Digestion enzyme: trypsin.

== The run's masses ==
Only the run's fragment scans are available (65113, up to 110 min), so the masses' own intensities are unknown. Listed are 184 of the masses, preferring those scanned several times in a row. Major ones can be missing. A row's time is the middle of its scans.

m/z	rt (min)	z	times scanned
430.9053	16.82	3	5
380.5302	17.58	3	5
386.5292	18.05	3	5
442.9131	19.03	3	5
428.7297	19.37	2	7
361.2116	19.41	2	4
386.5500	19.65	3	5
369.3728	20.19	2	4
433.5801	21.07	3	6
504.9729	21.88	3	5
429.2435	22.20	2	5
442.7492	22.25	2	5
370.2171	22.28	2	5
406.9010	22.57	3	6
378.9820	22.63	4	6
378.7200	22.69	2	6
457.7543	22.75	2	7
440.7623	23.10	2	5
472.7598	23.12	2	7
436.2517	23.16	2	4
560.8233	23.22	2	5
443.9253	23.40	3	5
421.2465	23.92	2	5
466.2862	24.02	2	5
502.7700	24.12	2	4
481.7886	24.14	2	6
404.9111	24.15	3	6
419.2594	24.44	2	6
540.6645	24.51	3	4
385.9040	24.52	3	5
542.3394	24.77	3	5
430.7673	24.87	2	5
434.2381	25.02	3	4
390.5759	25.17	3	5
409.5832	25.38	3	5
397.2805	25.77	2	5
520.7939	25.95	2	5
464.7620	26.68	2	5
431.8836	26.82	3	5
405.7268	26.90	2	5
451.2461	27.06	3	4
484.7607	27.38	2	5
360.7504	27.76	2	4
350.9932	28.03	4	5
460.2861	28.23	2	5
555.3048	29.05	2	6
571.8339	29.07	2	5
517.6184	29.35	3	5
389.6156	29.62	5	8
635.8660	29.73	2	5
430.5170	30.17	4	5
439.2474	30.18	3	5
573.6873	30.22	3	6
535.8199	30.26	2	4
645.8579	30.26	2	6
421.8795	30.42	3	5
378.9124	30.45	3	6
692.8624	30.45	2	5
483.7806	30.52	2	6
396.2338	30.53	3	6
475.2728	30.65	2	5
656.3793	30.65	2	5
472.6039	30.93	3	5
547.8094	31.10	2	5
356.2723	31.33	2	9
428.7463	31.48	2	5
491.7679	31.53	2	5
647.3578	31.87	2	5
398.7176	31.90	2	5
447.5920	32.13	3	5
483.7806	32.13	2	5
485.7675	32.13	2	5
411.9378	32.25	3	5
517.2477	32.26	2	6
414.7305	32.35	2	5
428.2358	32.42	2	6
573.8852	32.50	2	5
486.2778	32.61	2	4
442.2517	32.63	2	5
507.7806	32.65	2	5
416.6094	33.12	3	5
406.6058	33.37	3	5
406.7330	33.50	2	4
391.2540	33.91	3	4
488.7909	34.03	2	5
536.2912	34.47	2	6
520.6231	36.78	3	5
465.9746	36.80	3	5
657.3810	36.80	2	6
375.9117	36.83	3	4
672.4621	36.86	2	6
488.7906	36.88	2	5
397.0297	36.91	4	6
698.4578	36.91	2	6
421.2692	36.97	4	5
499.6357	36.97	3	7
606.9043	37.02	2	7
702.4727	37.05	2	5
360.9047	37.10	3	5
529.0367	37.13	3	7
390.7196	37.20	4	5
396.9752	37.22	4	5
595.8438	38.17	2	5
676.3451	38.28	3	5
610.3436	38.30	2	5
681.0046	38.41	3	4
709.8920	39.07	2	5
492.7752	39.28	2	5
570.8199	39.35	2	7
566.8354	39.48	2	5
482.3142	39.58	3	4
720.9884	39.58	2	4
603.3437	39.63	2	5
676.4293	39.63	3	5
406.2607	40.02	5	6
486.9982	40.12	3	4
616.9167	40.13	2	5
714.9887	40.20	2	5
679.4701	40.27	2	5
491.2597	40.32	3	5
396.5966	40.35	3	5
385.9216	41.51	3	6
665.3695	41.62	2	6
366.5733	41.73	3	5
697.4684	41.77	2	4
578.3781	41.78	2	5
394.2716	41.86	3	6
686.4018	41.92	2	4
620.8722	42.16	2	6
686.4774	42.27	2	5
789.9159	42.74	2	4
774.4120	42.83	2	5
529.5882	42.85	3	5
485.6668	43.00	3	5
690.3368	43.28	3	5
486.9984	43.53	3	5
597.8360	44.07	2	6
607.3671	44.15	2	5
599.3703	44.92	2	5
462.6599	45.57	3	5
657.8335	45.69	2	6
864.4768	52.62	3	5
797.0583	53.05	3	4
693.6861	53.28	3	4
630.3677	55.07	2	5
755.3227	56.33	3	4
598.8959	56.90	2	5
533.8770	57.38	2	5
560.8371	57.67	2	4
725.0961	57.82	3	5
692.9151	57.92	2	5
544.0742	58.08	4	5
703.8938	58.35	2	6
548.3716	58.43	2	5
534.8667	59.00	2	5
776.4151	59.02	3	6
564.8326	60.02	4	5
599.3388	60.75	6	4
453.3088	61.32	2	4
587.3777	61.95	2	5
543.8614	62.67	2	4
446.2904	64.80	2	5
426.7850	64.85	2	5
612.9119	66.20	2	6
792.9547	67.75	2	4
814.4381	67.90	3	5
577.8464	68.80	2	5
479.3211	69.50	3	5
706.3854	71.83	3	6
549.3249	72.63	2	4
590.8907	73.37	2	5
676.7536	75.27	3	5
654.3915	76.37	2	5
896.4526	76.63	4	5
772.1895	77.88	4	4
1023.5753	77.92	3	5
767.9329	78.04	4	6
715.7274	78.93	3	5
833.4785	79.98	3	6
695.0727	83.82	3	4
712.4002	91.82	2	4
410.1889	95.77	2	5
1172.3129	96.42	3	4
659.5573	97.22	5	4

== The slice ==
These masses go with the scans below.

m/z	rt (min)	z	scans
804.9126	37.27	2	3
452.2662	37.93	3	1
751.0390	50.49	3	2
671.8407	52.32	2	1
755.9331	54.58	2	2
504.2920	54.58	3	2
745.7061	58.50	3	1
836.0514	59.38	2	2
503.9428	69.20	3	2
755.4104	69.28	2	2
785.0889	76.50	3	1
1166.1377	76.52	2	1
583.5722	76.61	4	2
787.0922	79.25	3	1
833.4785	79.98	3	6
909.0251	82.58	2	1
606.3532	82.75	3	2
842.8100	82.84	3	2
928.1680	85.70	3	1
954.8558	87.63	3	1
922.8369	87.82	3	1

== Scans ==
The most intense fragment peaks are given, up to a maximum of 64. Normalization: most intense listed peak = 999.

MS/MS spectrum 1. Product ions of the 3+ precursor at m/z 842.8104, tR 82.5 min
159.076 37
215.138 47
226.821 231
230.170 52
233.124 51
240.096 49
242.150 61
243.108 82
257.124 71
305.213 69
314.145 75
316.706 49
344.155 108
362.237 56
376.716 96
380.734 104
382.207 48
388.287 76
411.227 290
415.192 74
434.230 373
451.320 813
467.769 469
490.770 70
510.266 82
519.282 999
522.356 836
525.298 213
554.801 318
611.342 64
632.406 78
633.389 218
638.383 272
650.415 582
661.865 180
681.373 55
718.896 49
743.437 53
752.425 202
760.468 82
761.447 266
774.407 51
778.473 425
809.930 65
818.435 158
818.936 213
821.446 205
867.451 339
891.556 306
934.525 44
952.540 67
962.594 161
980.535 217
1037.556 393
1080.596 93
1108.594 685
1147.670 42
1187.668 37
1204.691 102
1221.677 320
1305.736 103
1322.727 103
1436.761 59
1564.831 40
Putative IDs:
1. (tmtpro)-GYINS(fo)LGALTGGQALQQAK(tmtpro) - good
Ion assignments:
ion	m/z
int TG	159.076
int LT	215.138
int LQ	242.150
int GGQ	243.108
int QQ	257.124
cleaved tag	305.213
int GGQA	314.145
int TGGQ	344.155
b1	362.237
y1	451.320
y2	522.356
b2	525.298
y3-H2O	632.406
y3-NH3	633.389
b3	638.383
y3	650.415
b4	752.425
y4-NH3	761.447
y4	778.473
b5	867.451
y5	891.556
a6	952.540
y6	962.594
b6	980.535
b7	1037.556
a8	1080.596
b8	1108.594
y8	1147.670
y9-NH3	1187.668
y9	1204.691
b9	1221.677
y10	1305.736
b10	1322.727
b12	1436.761
b13	1564.831

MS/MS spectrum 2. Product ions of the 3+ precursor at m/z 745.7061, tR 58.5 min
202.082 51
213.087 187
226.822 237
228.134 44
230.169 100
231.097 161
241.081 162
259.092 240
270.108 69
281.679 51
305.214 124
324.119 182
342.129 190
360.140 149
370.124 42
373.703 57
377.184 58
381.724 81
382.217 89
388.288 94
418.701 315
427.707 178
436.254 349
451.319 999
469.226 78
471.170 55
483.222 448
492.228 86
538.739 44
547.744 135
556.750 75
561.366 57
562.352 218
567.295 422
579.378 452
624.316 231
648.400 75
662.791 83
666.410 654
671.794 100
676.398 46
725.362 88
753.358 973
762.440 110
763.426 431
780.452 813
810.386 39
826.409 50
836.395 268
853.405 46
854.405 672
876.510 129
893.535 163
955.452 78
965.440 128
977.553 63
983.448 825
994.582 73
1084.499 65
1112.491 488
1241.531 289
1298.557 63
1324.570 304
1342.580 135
Putative IDs:
1. (tmtpro)-MMGETEEETLNSQK(tmtpro) - firm
Ion assignments:
ion	m/z
int NS	202.082
int ET-H2O	213.087
int LN	228.134
int ET	231.097
int EE-H2O	241.081
int EE	259.092
y2-NH3++	281.679
cleaved tag	305.214
int ETE-H2O	342.129
int ETE	360.140
y4-H2O++	381.724
y4-NH3++	382.217
b1	436.254
y1	451.319
y2-H2O	561.366
y2-NH3	562.352
b2	567.295
y2	579.378
b3	624.316
y3-H2O	648.400
y3	666.410
a4	725.362
b4	753.358
y4-H2O	762.440
y4-NH3	763.426
y4	780.452
y12-NH3++	826.409
b5-H2O	836.395
b5	854.405
y5-NH3	876.510
y5	893.535
a6	955.452
b6-H2O	965.440
y6-NH3	977.553
b6	983.448
y6	994.582
a7	1084.499
b7	1112.491
b8	1241.531
b9-H2O	1324.570
b9	1342.580

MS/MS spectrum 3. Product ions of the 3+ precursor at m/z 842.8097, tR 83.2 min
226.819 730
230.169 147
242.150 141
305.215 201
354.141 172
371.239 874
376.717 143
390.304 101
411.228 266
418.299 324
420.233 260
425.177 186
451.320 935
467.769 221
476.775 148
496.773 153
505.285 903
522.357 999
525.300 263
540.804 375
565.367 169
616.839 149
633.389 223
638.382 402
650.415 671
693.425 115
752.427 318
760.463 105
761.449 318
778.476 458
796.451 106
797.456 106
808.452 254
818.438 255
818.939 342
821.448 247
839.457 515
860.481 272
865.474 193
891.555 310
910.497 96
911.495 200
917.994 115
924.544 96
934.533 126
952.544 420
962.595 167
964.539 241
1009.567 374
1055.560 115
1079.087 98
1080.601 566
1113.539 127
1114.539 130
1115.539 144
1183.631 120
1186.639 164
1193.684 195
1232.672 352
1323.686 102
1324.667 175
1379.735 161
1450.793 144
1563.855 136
Putative IDs: unassigned

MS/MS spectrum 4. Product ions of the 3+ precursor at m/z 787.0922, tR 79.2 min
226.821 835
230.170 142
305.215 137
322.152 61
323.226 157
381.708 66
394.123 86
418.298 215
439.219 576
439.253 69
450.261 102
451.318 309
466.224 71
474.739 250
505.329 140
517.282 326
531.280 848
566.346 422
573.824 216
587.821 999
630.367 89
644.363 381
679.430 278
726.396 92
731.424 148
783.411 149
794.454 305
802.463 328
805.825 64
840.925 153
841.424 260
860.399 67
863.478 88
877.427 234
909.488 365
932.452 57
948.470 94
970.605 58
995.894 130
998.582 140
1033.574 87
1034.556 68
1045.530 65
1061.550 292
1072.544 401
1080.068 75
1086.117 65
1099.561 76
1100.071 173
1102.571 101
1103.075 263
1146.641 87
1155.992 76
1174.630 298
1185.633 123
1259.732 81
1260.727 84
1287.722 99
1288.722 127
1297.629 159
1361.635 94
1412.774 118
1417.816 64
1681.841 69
Putative IDs:
1. (tmtpro)-DRGEDALIIYDDLS(fo)K(tmtpro) - good
Ion assignments:
ion	m/z
cleaved tag	305.215
b4++	381.708
int YDD	394.123
b5++	439.219
y1	451.318
b6-NH3++	466.224
b6++	474.739
b7++	531.280
y2	566.346
b8++	587.821
b9++	644.363
y3	679.430
b11++	783.411
y4	794.454
b12++	840.925
b12++ iso1	841.424
b5-NH3	860.399
b5	877.427
y5	909.488
b6	948.470
b7	1061.550
y6	1072.544
a8	1146.641
b8	1174.630
y7	1185.633
a9	1259.732
a9 iso1	1260.727
b9	1287.722
b9 iso1	1288.722

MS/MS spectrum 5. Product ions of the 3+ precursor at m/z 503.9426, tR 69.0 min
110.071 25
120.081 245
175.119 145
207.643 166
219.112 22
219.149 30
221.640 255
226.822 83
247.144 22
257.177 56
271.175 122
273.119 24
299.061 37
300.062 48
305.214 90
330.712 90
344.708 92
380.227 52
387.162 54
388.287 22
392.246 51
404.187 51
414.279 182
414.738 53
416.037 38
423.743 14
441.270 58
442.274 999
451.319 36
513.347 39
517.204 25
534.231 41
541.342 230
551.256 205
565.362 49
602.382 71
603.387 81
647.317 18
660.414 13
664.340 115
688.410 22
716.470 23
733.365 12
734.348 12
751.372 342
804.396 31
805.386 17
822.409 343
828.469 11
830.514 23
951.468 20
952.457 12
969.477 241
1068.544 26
Putative IDs:
1. (tmtpro)-HVFASLFNDR - firm
Ion assignments:
ion	m/z
imm(H)	110.071
imm(F)	120.081
y1	175.119
int FA	219.112
int VF-CO	219.149
b1++	221.640
int VF	247.144
b2++	271.175
y2-NH3	273.119
cleaved tag	305.214
b3++	344.708
b4++	380.227
y3-NH3	387.162
y3	404.187
a1	414.279
b5-H2O++	414.738
b5++	423.743
b1	442.274
a2	513.347
y4-NH3	534.231
b2	541.342
y4	551.256
y5-NH3	647.317
a3	660.414
y5	664.340
b3	688.410
y6-H2O	733.365
y6-NH3	734.348
y6	751.372
y7-H2O	804.396
y7-NH3	805.386
y7	822.409
b5-H2O	828.469
y8-H2O	951.468
y8-NH3	952.457
y8	969.477
y9	1068.544

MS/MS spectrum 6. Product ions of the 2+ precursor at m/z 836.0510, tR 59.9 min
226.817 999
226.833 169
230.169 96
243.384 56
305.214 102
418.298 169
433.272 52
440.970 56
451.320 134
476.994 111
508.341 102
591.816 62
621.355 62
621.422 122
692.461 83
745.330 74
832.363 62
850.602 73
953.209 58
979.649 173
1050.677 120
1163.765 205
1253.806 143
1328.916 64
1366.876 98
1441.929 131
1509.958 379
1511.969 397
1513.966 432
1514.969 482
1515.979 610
Putative IDs:
1. (tmtpro)-IK(tmtpro)EALGK(tmtpro) - firm
Ion assignments:
ion	m/z
cleaved tag	305.214
b1	418.298
y1	451.320
y2	508.341
y3	621.422
y4	692.461
b2	850.602
b3	979.649
b4	1050.677
b5	1163.765
y6	1253.806

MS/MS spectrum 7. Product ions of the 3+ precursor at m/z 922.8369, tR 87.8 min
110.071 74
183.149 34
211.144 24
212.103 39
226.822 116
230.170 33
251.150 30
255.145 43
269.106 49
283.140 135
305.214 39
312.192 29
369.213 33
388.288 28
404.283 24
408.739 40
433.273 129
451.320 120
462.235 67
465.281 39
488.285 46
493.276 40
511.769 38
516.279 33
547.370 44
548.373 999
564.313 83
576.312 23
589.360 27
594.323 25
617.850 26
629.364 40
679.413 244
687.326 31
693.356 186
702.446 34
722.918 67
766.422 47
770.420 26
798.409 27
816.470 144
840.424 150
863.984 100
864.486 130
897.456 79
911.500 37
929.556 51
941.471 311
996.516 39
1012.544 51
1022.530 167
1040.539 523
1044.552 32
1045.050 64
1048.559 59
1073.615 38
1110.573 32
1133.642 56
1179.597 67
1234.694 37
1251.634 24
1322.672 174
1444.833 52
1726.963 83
Putative IDs:
1. (tmtpro)-QMEFTVPGGAPITGFLHMPK(tmtpro) - firm
Ion assignments:
ion	m/z
imm(H)	110.071
int PI-CO	183.149
int PI	211.144
int PGG	212.103
int LH	251.150
int HM	269.106
int PGGA	283.140
cleaved tag	305.214
int PIT	312.192
int PITG	369.213
y4++	408.739
b1	433.273
y1	451.320
y5++	465.281
int PGGAPI	493.276
int PITGF	516.279
y2	548.373
b2	564.313
y8++	617.850
int PITGFL	629.364
y3	679.413
b3	693.356
y10++	722.918
y4	816.470
b4	840.424
y14++	863.984
y14++ iso1	864.486
y5	929.556
b5	941.471
a6	1012.544
b6-H2O	1022.530
b6	1040.539
b17++	1044.552
b17++ iso1	1045.050
y7	1133.642
y8	1234.694
b9	1251.634
b10	1322.672
y10	1444.833
y14	1726.963

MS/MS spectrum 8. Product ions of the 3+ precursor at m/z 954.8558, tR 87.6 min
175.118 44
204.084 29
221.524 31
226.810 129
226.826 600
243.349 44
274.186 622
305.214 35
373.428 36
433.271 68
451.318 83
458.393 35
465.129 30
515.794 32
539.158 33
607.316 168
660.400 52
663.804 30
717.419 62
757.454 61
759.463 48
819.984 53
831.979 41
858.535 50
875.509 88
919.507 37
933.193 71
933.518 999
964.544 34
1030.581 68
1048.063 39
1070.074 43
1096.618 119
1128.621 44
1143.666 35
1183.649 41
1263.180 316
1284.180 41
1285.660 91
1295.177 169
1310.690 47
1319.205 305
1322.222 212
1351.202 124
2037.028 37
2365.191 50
Putative IDs:
1. (tmtpro)-GAVQGIAELITRPGLM(ox)NVDFADVR - good
Ion assignments:
ion	m/z
y1	175.118
y2	274.186
cleaved tag	305.214
b2	433.271
y5	607.316
b4	660.400
b5	717.419
b12++	757.454
precursor-CH4SO+++	933.518
b16++	964.544
b8	1030.581
b19++	1128.621
b9	1143.666
b22++	1295.177

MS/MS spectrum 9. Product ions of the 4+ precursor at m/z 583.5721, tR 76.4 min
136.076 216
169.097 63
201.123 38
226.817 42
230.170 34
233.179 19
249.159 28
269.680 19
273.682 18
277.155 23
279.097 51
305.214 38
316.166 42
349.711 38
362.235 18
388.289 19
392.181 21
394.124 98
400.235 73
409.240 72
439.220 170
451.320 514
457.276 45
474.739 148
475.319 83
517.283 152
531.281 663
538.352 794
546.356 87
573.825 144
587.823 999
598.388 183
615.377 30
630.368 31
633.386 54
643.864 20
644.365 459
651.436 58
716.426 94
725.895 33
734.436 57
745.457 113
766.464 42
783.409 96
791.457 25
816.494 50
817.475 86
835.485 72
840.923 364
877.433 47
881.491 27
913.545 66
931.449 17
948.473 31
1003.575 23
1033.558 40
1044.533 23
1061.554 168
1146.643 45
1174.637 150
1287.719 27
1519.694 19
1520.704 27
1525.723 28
Against scan 4, this peptide measures about 28.00 Da lighter. The peaks in common include that scan's b7++, b8, b8++, b9, b9++, b11++, b12++ and y1. Shifted by that mass: scan 4's y2 to 538.352, y3 to 651.436, y4 to 766.464, y5 to 881.491.
Putative IDs:
1. (tmtpro)-DRGEDALIIYDDLSK(tmtpro) - firm
Ion assignments:
ion	m/z
imm(Y)	136.076
int LS	201.123
int IY-CO	249.159
y2++	269.680
int IY	277.155
int YD	279.097
cleaved tag	305.214
int IYD	392.181
int YDD	394.124
b5++	439.220
y1	451.320
b6++	474.739
b7++	531.281
y2	538.352
b8++	587.823
b9++	644.365
y3	651.436
b10++	725.895
y4	766.464
b11++	783.409
b12++	840.923
b5	877.433
y5	881.491
b6-NH3	931.449
b6	948.473
a7	1033.558
b7	1061.554
a8	1146.643
b8	1174.637
b9	1287.719
Apparently also in the isolation window: (tmtpro)-GIASTTPAFFK(tmtpro), 3+, precursor 583.35. Ions: b2 475.319, b3 546.356, y2 598.388, b4 633.386, b5 734.436, y3 745.457, y4 816.494, b6 835.485, y5 913.545, b8 1003.575

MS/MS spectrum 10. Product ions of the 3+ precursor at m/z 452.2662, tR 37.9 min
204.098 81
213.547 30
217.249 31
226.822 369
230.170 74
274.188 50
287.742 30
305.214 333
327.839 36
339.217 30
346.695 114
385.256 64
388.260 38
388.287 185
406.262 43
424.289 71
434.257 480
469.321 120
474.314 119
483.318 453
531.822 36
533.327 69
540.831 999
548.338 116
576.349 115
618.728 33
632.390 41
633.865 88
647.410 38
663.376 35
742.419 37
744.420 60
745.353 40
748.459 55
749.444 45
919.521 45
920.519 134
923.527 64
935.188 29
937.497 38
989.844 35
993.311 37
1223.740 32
Putative IDs:
1. (tmtpro)-EVK(tmtpro)DANA - good
Ion assignments:
ion	m/z
y2	204.098
cleaved tag	305.214
a1	406.262
b1	434.257
b3-H2O++	474.314
b3++	483.318
b4-H2O++	531.822
b2	533.327
b4++	540.831
int K(tmtpro)D	548.338
b5++	576.349
int VK(tmtpro)D	647.410

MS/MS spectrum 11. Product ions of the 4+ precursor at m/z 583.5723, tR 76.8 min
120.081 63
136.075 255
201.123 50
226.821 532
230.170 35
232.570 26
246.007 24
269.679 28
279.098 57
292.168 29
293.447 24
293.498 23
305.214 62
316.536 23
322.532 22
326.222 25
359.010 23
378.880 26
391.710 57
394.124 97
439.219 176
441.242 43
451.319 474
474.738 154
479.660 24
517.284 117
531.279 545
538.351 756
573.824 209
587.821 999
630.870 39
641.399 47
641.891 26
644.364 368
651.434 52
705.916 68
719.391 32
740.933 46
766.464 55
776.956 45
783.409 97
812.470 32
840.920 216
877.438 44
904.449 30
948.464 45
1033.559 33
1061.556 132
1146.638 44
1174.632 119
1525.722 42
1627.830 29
The same precursor as scan 9 and at about the same time. Recurring here: that scan's b9++, b11++, b12++, y1, y2, y2++, y3 and y4.
Putative IDs:
1. (tmtpro)-DRGEDALIIYDDLSK(tmtpro) - firm
Ion assignments:
ion	m/z
imm(Y)	136.075
int LS	201.123
y2++	269.679
int YD	279.098
cleaved tag	305.214
y3++	326.222
int YDD	394.124
b5++	439.219
y1	451.319
b6++	474.738
b7++	531.279
y2	538.351
b8++	587.821
b9++	644.364
y3	651.434
y4	766.464
b11++	783.409
b12++	840.920
b5	877.438
b6	948.464
a7	1033.559
b7	1061.556
a8	1146.638
b8	1174.632

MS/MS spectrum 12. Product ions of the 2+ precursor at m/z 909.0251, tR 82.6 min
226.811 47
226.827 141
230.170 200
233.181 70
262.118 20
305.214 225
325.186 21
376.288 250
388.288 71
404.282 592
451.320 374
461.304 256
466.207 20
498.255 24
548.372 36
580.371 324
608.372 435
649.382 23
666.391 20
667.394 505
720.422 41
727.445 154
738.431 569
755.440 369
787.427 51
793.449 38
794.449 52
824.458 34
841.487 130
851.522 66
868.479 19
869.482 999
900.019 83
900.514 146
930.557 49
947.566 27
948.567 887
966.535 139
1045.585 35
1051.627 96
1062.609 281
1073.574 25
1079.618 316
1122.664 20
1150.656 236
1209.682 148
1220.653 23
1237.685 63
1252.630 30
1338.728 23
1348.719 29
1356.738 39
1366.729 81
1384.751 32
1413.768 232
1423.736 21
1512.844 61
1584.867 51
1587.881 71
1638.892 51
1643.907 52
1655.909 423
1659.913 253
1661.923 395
Putative IDs:
1. (tmtpro)-VGFFNPIASEK(tmtpro) - firm
Ion assignments:
ion	m/z
int FN	262.118
cleaved tag	305.214
int NPI	325.186
a1	376.288
b1	404.282
y1	451.320
b2	461.304
int GFFN	466.207
int PIASE	498.255
b3	608.372
y3-H2O	649.382
y3	667.394
y4-H2O	720.422
a4	727.445
y4	738.431
b4	755.440
a5	841.487
y5	851.522
b5	869.482
precursor-H2O++	900.019
precursor-NH3++	900.514
y6-H2O	930.557
y6	948.567
b6	966.535
y7-NH3	1045.585
a7	1051.627
y7	1062.609
b7	1079.618
a8	1122.664
b8	1150.656
y8	1209.682
b9-NH3	1220.653
b9	1237.685
y9-H2O	1338.728
b10-H2O	1348.719
y9	1356.738
b10	1366.729
y10	1413.768

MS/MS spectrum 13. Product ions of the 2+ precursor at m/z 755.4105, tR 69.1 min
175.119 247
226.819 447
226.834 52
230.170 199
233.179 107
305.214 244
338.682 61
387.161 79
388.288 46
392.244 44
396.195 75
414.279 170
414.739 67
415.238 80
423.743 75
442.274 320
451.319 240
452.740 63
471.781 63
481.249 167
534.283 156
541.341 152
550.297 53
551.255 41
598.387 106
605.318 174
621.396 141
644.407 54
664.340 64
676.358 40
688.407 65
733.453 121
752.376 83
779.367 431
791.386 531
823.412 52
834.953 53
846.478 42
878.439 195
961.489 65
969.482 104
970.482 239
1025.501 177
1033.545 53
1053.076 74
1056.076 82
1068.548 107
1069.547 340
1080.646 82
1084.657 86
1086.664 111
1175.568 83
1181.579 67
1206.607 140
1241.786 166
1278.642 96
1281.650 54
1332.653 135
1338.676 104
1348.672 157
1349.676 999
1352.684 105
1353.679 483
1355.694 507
Same neutral mass as scan 5, in a different charge state and at about the same time. The peaks in common include scan 5's b2, b3, b5++, y1, y4, y5, y8 and y9.
Putative IDs:
1. (tmtpro)-HVFASLFNDR - firm
Ion assignments:
ion	m/z
y1	175.119
cleaved tag	305.214
y3-NH3	387.161
a1	414.279
b5-H2O++	414.739
b5++	423.743
b1	442.274
b2	541.341
y4	551.255
y5	664.340
b3	688.407
b5	846.478
y8	969.482
y9	1068.548
Apparently also in the isolation window: (tmtpro)-MNNDVFPNK(tmtpro)FK(tmtpro), 3+, precursor 756.10. Ions: y1 451.319, b2 550.297, y2 598.387, b4 779.367, b5 878.439, b6 1025.501, y5 1241.786

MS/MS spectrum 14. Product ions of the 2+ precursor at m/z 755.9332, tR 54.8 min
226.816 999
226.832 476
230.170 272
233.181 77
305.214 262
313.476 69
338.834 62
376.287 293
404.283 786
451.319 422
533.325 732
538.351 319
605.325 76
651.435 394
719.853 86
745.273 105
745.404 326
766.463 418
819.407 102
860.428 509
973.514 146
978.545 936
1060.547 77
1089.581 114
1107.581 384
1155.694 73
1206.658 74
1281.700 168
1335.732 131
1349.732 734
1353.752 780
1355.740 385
Putative IDs:
1. (tmtpro)-VEPDDLSK(tmtpro) - firm
Ion assignments:
ion	m/z
cleaved tag	305.214
a1	376.287
b1	404.283
y1	451.319
b2	533.325
y2	538.351
y3	651.435
b4	745.404
y4	766.463
b5	860.428
b6	973.514
y6	978.545
b7	1060.547
y7-H2O	1089.581
y7	1107.581

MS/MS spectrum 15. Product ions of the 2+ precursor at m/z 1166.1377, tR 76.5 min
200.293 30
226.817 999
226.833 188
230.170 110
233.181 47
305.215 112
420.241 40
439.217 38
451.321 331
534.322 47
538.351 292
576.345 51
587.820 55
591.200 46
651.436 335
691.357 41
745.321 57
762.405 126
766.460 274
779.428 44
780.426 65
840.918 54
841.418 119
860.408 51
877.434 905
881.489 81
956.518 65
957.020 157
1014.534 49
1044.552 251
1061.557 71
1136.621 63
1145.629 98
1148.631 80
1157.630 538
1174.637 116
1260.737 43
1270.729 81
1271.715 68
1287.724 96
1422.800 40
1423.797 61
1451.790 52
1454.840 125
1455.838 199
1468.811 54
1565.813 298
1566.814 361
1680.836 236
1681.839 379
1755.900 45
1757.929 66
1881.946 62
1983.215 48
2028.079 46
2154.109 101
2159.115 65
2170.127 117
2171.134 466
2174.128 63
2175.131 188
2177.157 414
Same neutral mass as scan 11, at another charge and at about the same time. Recurring here: that scan's b7, b8, b8++, b12++, y1, y2, y3 and y4.
Putative IDs:
1. (tmtpro)-DRGEDALIIYDDLSK(tmtpro) - firm
Ion assignments:
ion	m/z
cleaved tag	305.215
b1	420.241
y1	451.321
y2	538.351
b2	576.345
b8++	587.820
y3	651.436
b4	762.405
y4	766.460
b12++	840.918
b5-NH3	860.408
b5	877.434
y5	881.489
y14++	956.518
y6	1044.552
b7	1061.557
y7	1157.630
b8	1174.637
y8	1270.729
b9	1287.724
y10	1454.840
y10 iso1	1455.838
b11	1565.813
b11 iso1	1566.814
b12	1680.836
b12 iso1	1681.839

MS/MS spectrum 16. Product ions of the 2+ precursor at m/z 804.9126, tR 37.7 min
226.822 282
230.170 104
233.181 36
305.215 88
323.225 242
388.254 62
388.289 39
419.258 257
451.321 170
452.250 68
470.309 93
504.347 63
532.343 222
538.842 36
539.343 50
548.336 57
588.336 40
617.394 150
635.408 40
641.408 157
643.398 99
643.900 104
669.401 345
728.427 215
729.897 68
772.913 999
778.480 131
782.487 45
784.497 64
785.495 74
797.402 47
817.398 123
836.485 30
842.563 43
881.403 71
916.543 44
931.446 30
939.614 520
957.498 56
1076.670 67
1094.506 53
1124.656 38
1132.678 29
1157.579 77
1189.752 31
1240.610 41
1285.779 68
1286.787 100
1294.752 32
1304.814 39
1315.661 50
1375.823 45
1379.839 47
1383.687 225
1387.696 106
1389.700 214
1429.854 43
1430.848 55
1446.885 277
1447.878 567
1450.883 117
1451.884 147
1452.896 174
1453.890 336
Putative IDs:
1. (tmtpro)-M(ox)AENN(deam)GGYK(tmtpro) - tentative
Ion assignments:
ion	m/z
cleaved tag	305.215
y1	451.321
b1	452.250
b3-CH4SO	588.336
y4	728.427
precursor-CH4SO++	772.913
b5-CH4SO	817.398
b5	881.403
b7-CH4SO	931.446
y6	957.498
b8-CH4SO	1094.506
y8	1157.579

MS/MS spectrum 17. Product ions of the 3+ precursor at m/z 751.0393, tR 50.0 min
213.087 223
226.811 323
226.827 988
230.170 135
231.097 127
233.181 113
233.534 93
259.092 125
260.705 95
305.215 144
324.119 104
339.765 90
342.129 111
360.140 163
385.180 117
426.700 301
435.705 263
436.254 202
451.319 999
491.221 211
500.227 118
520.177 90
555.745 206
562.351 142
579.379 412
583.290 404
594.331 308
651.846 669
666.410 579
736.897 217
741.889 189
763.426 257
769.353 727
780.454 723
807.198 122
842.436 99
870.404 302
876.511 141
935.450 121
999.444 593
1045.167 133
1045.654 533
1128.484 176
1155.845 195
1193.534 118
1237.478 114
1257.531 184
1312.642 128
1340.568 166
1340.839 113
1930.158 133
Against scan 2, this peptide measures about 16.00 Da heavier. Shared peaks include that scan's b1, y1, y2, y3 and y4. Shifted by that mass: that scan's b2 to 583.290, b4 to 769.353, b5 to 870.404, b6 to 999.444, b7 to 1128.484.
Putative IDs:
1. (tmtpro)-MM(ox)GETEEETLNSQK(tmtpro) - good
Ion assignments:
ion	m/z
int ET-H2O	213.087
int ET	231.097
int EE	259.092
cleaved tag	305.215
int ETE-H2O	342.129
int ETE	360.140
b1	436.254
y1	451.319
y2-NH3	562.351
y2	579.379
b2	583.290
y3	666.410
y10++	741.889
y4-NH3	763.426
b4	769.353
y4	780.454
b5	870.404
y5-NH3	876.511
b6-CH4SO	935.450
b6	999.444
b7	1128.484
b8-CH4SO	1193.534
b8	1257.531
b9-H2O	1340.568

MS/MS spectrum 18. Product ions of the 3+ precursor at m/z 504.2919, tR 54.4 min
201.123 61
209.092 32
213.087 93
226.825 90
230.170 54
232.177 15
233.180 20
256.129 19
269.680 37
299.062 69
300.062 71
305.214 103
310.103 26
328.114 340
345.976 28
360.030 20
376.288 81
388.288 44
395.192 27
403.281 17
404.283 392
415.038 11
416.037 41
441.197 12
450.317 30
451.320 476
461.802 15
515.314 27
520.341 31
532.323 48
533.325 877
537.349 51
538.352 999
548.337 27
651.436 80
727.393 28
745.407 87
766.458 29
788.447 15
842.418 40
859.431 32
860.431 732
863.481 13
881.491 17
Same neutral mass as scan 14, in a different charge state and at about the same time. Shared peaks include scan 14's b1, b2, b4, b5, y1, y2, y3 and y4.
Putative IDs:
1. (tmtpro)-VEPDDLSK(tmtpro) - firm
Ion assignments:
ion	m/z
int LS	201.123
int PD	213.087
y2++	269.680
cleaved tag	305.214
int PDD	328.114
a1	376.288
b1	404.283
int PDDL	441.197
y1	451.320
b2-H2O	515.314
y2-H2O	520.341
b2	533.325
y2	538.352
y3	651.436
b4-H2O	727.393
b4	745.407
y4	766.458
b5-H2O	842.418
b5	860.431
y5-H2O	863.481
y5	881.491

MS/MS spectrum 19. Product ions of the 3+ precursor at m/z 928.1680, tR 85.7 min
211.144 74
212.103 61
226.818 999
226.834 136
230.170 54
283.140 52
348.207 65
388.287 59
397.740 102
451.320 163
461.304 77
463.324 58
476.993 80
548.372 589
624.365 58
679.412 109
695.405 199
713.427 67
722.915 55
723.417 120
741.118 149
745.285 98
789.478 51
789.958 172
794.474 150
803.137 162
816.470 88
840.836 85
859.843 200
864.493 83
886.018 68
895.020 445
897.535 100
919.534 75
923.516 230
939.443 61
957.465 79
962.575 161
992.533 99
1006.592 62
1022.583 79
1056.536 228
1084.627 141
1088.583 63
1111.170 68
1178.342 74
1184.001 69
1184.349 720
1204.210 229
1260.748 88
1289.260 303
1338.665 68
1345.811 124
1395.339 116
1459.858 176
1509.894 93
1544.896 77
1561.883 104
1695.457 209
Relative to scan 7, this peptide measures about 15.99 Da heavier. Shared peaks include that scan's y1, y2, y3, y4 and y10++. Shifted by that mass: scan 7's b5 to 957.465, b6 to 1056.536, b10 to 1338.665.
Putative IDs:
1. (tmtpro)-QM(ox)EFTVPGGAPITGFLHMPK(tmtpro) - good
Ion assignments:
ion	m/z
y1	451.320
y2	548.372
y3	679.412
y10++	722.915
y4	816.470
b5	957.465
b6-CH4SO	992.533
b6	1056.536
b10	1338.665

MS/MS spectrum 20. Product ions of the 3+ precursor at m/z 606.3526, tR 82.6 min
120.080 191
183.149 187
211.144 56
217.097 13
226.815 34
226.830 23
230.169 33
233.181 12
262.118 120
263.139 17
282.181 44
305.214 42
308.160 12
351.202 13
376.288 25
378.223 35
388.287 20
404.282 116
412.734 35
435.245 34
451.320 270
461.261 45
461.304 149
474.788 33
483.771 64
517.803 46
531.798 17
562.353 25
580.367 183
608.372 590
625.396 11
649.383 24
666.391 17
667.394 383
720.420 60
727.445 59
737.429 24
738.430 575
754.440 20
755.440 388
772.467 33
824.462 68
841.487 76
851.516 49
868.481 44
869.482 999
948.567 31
Same neutral mass as scan 12, in a different charge state and at about the same time. The peaks in common include that scan's b3, b4, b5, y1, y3, y4, y5 and y6.
Putative IDs:
1. (tmtpro)-VGFFNPIASEK(tmtpro) - firm
Ion assignments:
ion	m/z
imm(F)	120.080
int PI-CO	183.149
int PI	211.144
int FN	262.118
int PIA	282.181
cleaved tag	305.214
a1	376.288
b1	404.282
y1	451.320
b2	461.304
y6++	474.788
y2-H2O	562.353
y2	580.367
b3	608.372
y3-H2O	649.383
y3	667.394
y4-H2O	720.420
a4	727.445
b4-H2O	737.429
y4	738.430
b4	755.440
a5	841.487
y5	851.516
b5	869.482
y6	948.567

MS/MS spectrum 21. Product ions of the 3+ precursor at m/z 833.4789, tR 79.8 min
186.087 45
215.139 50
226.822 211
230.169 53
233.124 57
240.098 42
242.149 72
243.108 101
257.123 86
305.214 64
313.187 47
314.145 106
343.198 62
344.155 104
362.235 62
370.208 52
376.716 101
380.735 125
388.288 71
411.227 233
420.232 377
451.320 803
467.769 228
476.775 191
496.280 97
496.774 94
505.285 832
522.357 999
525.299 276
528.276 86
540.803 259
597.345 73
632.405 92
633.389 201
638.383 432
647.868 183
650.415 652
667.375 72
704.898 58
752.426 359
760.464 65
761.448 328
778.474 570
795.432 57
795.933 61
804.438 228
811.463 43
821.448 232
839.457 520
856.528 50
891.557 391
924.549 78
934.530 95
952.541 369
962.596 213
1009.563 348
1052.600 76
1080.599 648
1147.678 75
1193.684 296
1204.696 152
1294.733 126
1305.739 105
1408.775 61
Compared with scan 1, this peptide measures about 27.99 Da lighter. The peaks in common include scan 1's y2, y3, y4, y5, y6, y8, y9 and y10. Moved by the same mass: scan 1's b5 to 839.457, b6 to 952.541, b7 to 1009.563, b8 to 1080.599, b9 to 1193.684.
Putative IDs:
1. (tmtpro)-GYINSLGALTGGQALQQAK(tmtpro) - firm
Ion assignments:
ion	m/z
int GQ	186.087
int LT	215.139
int LQ	242.149
int GGQ	243.108
int QQ	257.123
cleaved tag	305.214
int QAL	313.187
int GGQA	314.145
int GALT	343.198
int TGGQ	344.155
b1	362.235
int LQQ	370.208
y1	451.320
y2	522.357
b2	525.299
y3-H2O	632.405
y3-NH3	633.389
b3	638.383
y3	650.415
b4	752.426
y4-H2O	760.464
y4-NH3	761.448
y4	778.474
a5	811.463
b5-H2O	821.448
b5	839.457
y5	891.557
a6	924.549
b6-H2O	934.530
b6	952.541
y6	962.596
b7	1009.563
a8	1052.600
b8	1080.599
y8	1147.678
b9	1193.684
y9	1204.696
b10	1294.733
y10	1305.739
b12	1408.775

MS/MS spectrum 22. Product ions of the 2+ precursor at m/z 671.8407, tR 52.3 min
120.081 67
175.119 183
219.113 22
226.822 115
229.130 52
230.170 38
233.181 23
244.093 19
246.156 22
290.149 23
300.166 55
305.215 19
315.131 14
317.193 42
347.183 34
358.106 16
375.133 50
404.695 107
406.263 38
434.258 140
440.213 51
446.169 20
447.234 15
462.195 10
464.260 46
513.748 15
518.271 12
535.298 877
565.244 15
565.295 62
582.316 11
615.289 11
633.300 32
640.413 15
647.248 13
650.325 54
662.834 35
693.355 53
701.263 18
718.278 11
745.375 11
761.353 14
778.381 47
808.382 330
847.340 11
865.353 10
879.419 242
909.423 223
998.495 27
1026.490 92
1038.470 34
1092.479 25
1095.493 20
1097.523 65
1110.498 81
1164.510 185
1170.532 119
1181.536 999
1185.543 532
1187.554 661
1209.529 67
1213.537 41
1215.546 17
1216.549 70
Putative IDs:
1. (tmtpro)-EMQDAFAAR - firm
Ion assignments:
ion	m/z
imm(F)	120.081
y1	175.119
int AF	219.113
y2-NH3	229.130
int QD	244.093
y2	246.156
int AFA	290.149
y3-NH3	300.166
cleaved tag	305.215
int QDA	315.131
y3	317.193
int MQD	375.133
a1	406.263
b1	434.258
int MQDA	446.169
y4-NH3	447.234
int QDAF	462.195
y4	464.260
y5-NH3	518.271
y5	535.298
b2	565.295
y6-NH3	633.300
y6	650.325
precursor-H2O++	662.834
b3	693.355
y7-NH3	761.353
y7	778.381
b4	808.382
b5	879.419
y8	909.423
a6	998.495
b6	1026.490
b7	1097.523

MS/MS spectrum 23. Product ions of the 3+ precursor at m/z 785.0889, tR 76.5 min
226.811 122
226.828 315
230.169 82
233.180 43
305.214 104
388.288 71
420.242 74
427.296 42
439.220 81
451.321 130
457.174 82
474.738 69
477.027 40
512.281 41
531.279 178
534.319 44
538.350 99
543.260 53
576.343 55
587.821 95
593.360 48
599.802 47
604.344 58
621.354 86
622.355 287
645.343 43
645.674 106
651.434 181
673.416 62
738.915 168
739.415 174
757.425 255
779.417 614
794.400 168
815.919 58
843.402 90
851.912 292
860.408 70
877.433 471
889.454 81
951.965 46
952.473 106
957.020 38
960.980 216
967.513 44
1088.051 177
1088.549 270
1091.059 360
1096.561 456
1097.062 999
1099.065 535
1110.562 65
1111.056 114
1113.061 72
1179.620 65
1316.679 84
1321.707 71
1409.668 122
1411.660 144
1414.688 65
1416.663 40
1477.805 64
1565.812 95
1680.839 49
Compared with scan 15, the neutral mass is about 21.98 Da heavier. Shared peaks include scan 15's b1, b2, b5, b8++, y1, y2 and y3. Shifted by that mass, divided by the ion's charge: that scan's b12++ to 851.912, y7 to 1179.620, y14++ to 967.513.
Putative IDs:
1. (tmtpro)-DRGEDALIIYDDLSK(tmtpro) with a sodium ion in place of a proton (+21.982 Da) (unlocalised) - good
Ion assignments:
ion	m/z
cleaved tag	305.214
b1	420.242
b5++	439.220
y1	451.321
b6++	474.738
b7++	531.279
y2	538.350
b2	576.343
b8++	587.821
y14+++	645.343
y3	651.434
y10++	738.915
y10++ iso1	739.415
precursor-NH3+++	779.417
b11++	794.400
b12-NH3++	843.402
b12++	851.912
b5-NH3	860.408
b5	877.433
y13++	889.454
b14++	951.965
y14++	967.513
y7	1179.620

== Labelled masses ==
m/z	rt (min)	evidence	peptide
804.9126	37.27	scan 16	(tmtpro)-M(ox)AENN(deam)GGYK(tmtpro) (only a guess)
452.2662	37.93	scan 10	(tmtpro)-EVK(tmtpro)DANA
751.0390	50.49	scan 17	(tmtpro)-MM(ox)GETEEETLNSQK(tmtpro)
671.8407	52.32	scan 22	(tmtpro)-EMQDAFAAR
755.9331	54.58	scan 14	(tmtpro)-VEPDDLSK(tmtpro)
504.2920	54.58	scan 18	(tmtpro)-VEPDDLSK(tmtpro)
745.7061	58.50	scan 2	(tmtpro)-MMGETEEETLNSQK(tmtpro)
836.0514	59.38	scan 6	(tmtpro)-IK(tmtpro)EALGK(tmtpro)
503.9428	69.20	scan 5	(tmtpro)-HVFASLFNDR
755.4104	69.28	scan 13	(tmtpro)-HVFASLFNDR
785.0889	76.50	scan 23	(tmtpro)-DRGEDALIIYDDLSK(tmtpro), carrying a sodium ion in place of a proton (+21.982 Da) at an undetermined site
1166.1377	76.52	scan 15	(tmtpro)-DRGEDALIIYDDLSK(tmtpro)
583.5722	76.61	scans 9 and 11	(tmtpro)-DRGEDALIIYDDLSK(tmtpro)
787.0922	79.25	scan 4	(tmtpro)-DRGEDALIIYDDLS(fo)K(tmtpro)
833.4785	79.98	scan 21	(tmtpro)-GYINSLGALTGGQALQQAK(tmtpro)
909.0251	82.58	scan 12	(tmtpro)-VGFFNPIASEK(tmtpro)
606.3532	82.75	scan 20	(tmtpro)-VGFFNPIASEK(tmtpro)
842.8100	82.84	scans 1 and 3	(tmtpro)-GYINS(fo)LGALTGGQALQQAK(tmtpro)
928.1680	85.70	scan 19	(tmtpro)-QM(ox)EFTVPGGAPITGFLHMPK(tmtpro)
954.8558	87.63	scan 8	(tmtpro)-GAVQGIAELITRPGLM(ox)NVDFADVR
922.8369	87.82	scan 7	(tmtpro)-QMEFTVPGGAPITGFLHMPK(tmtpro)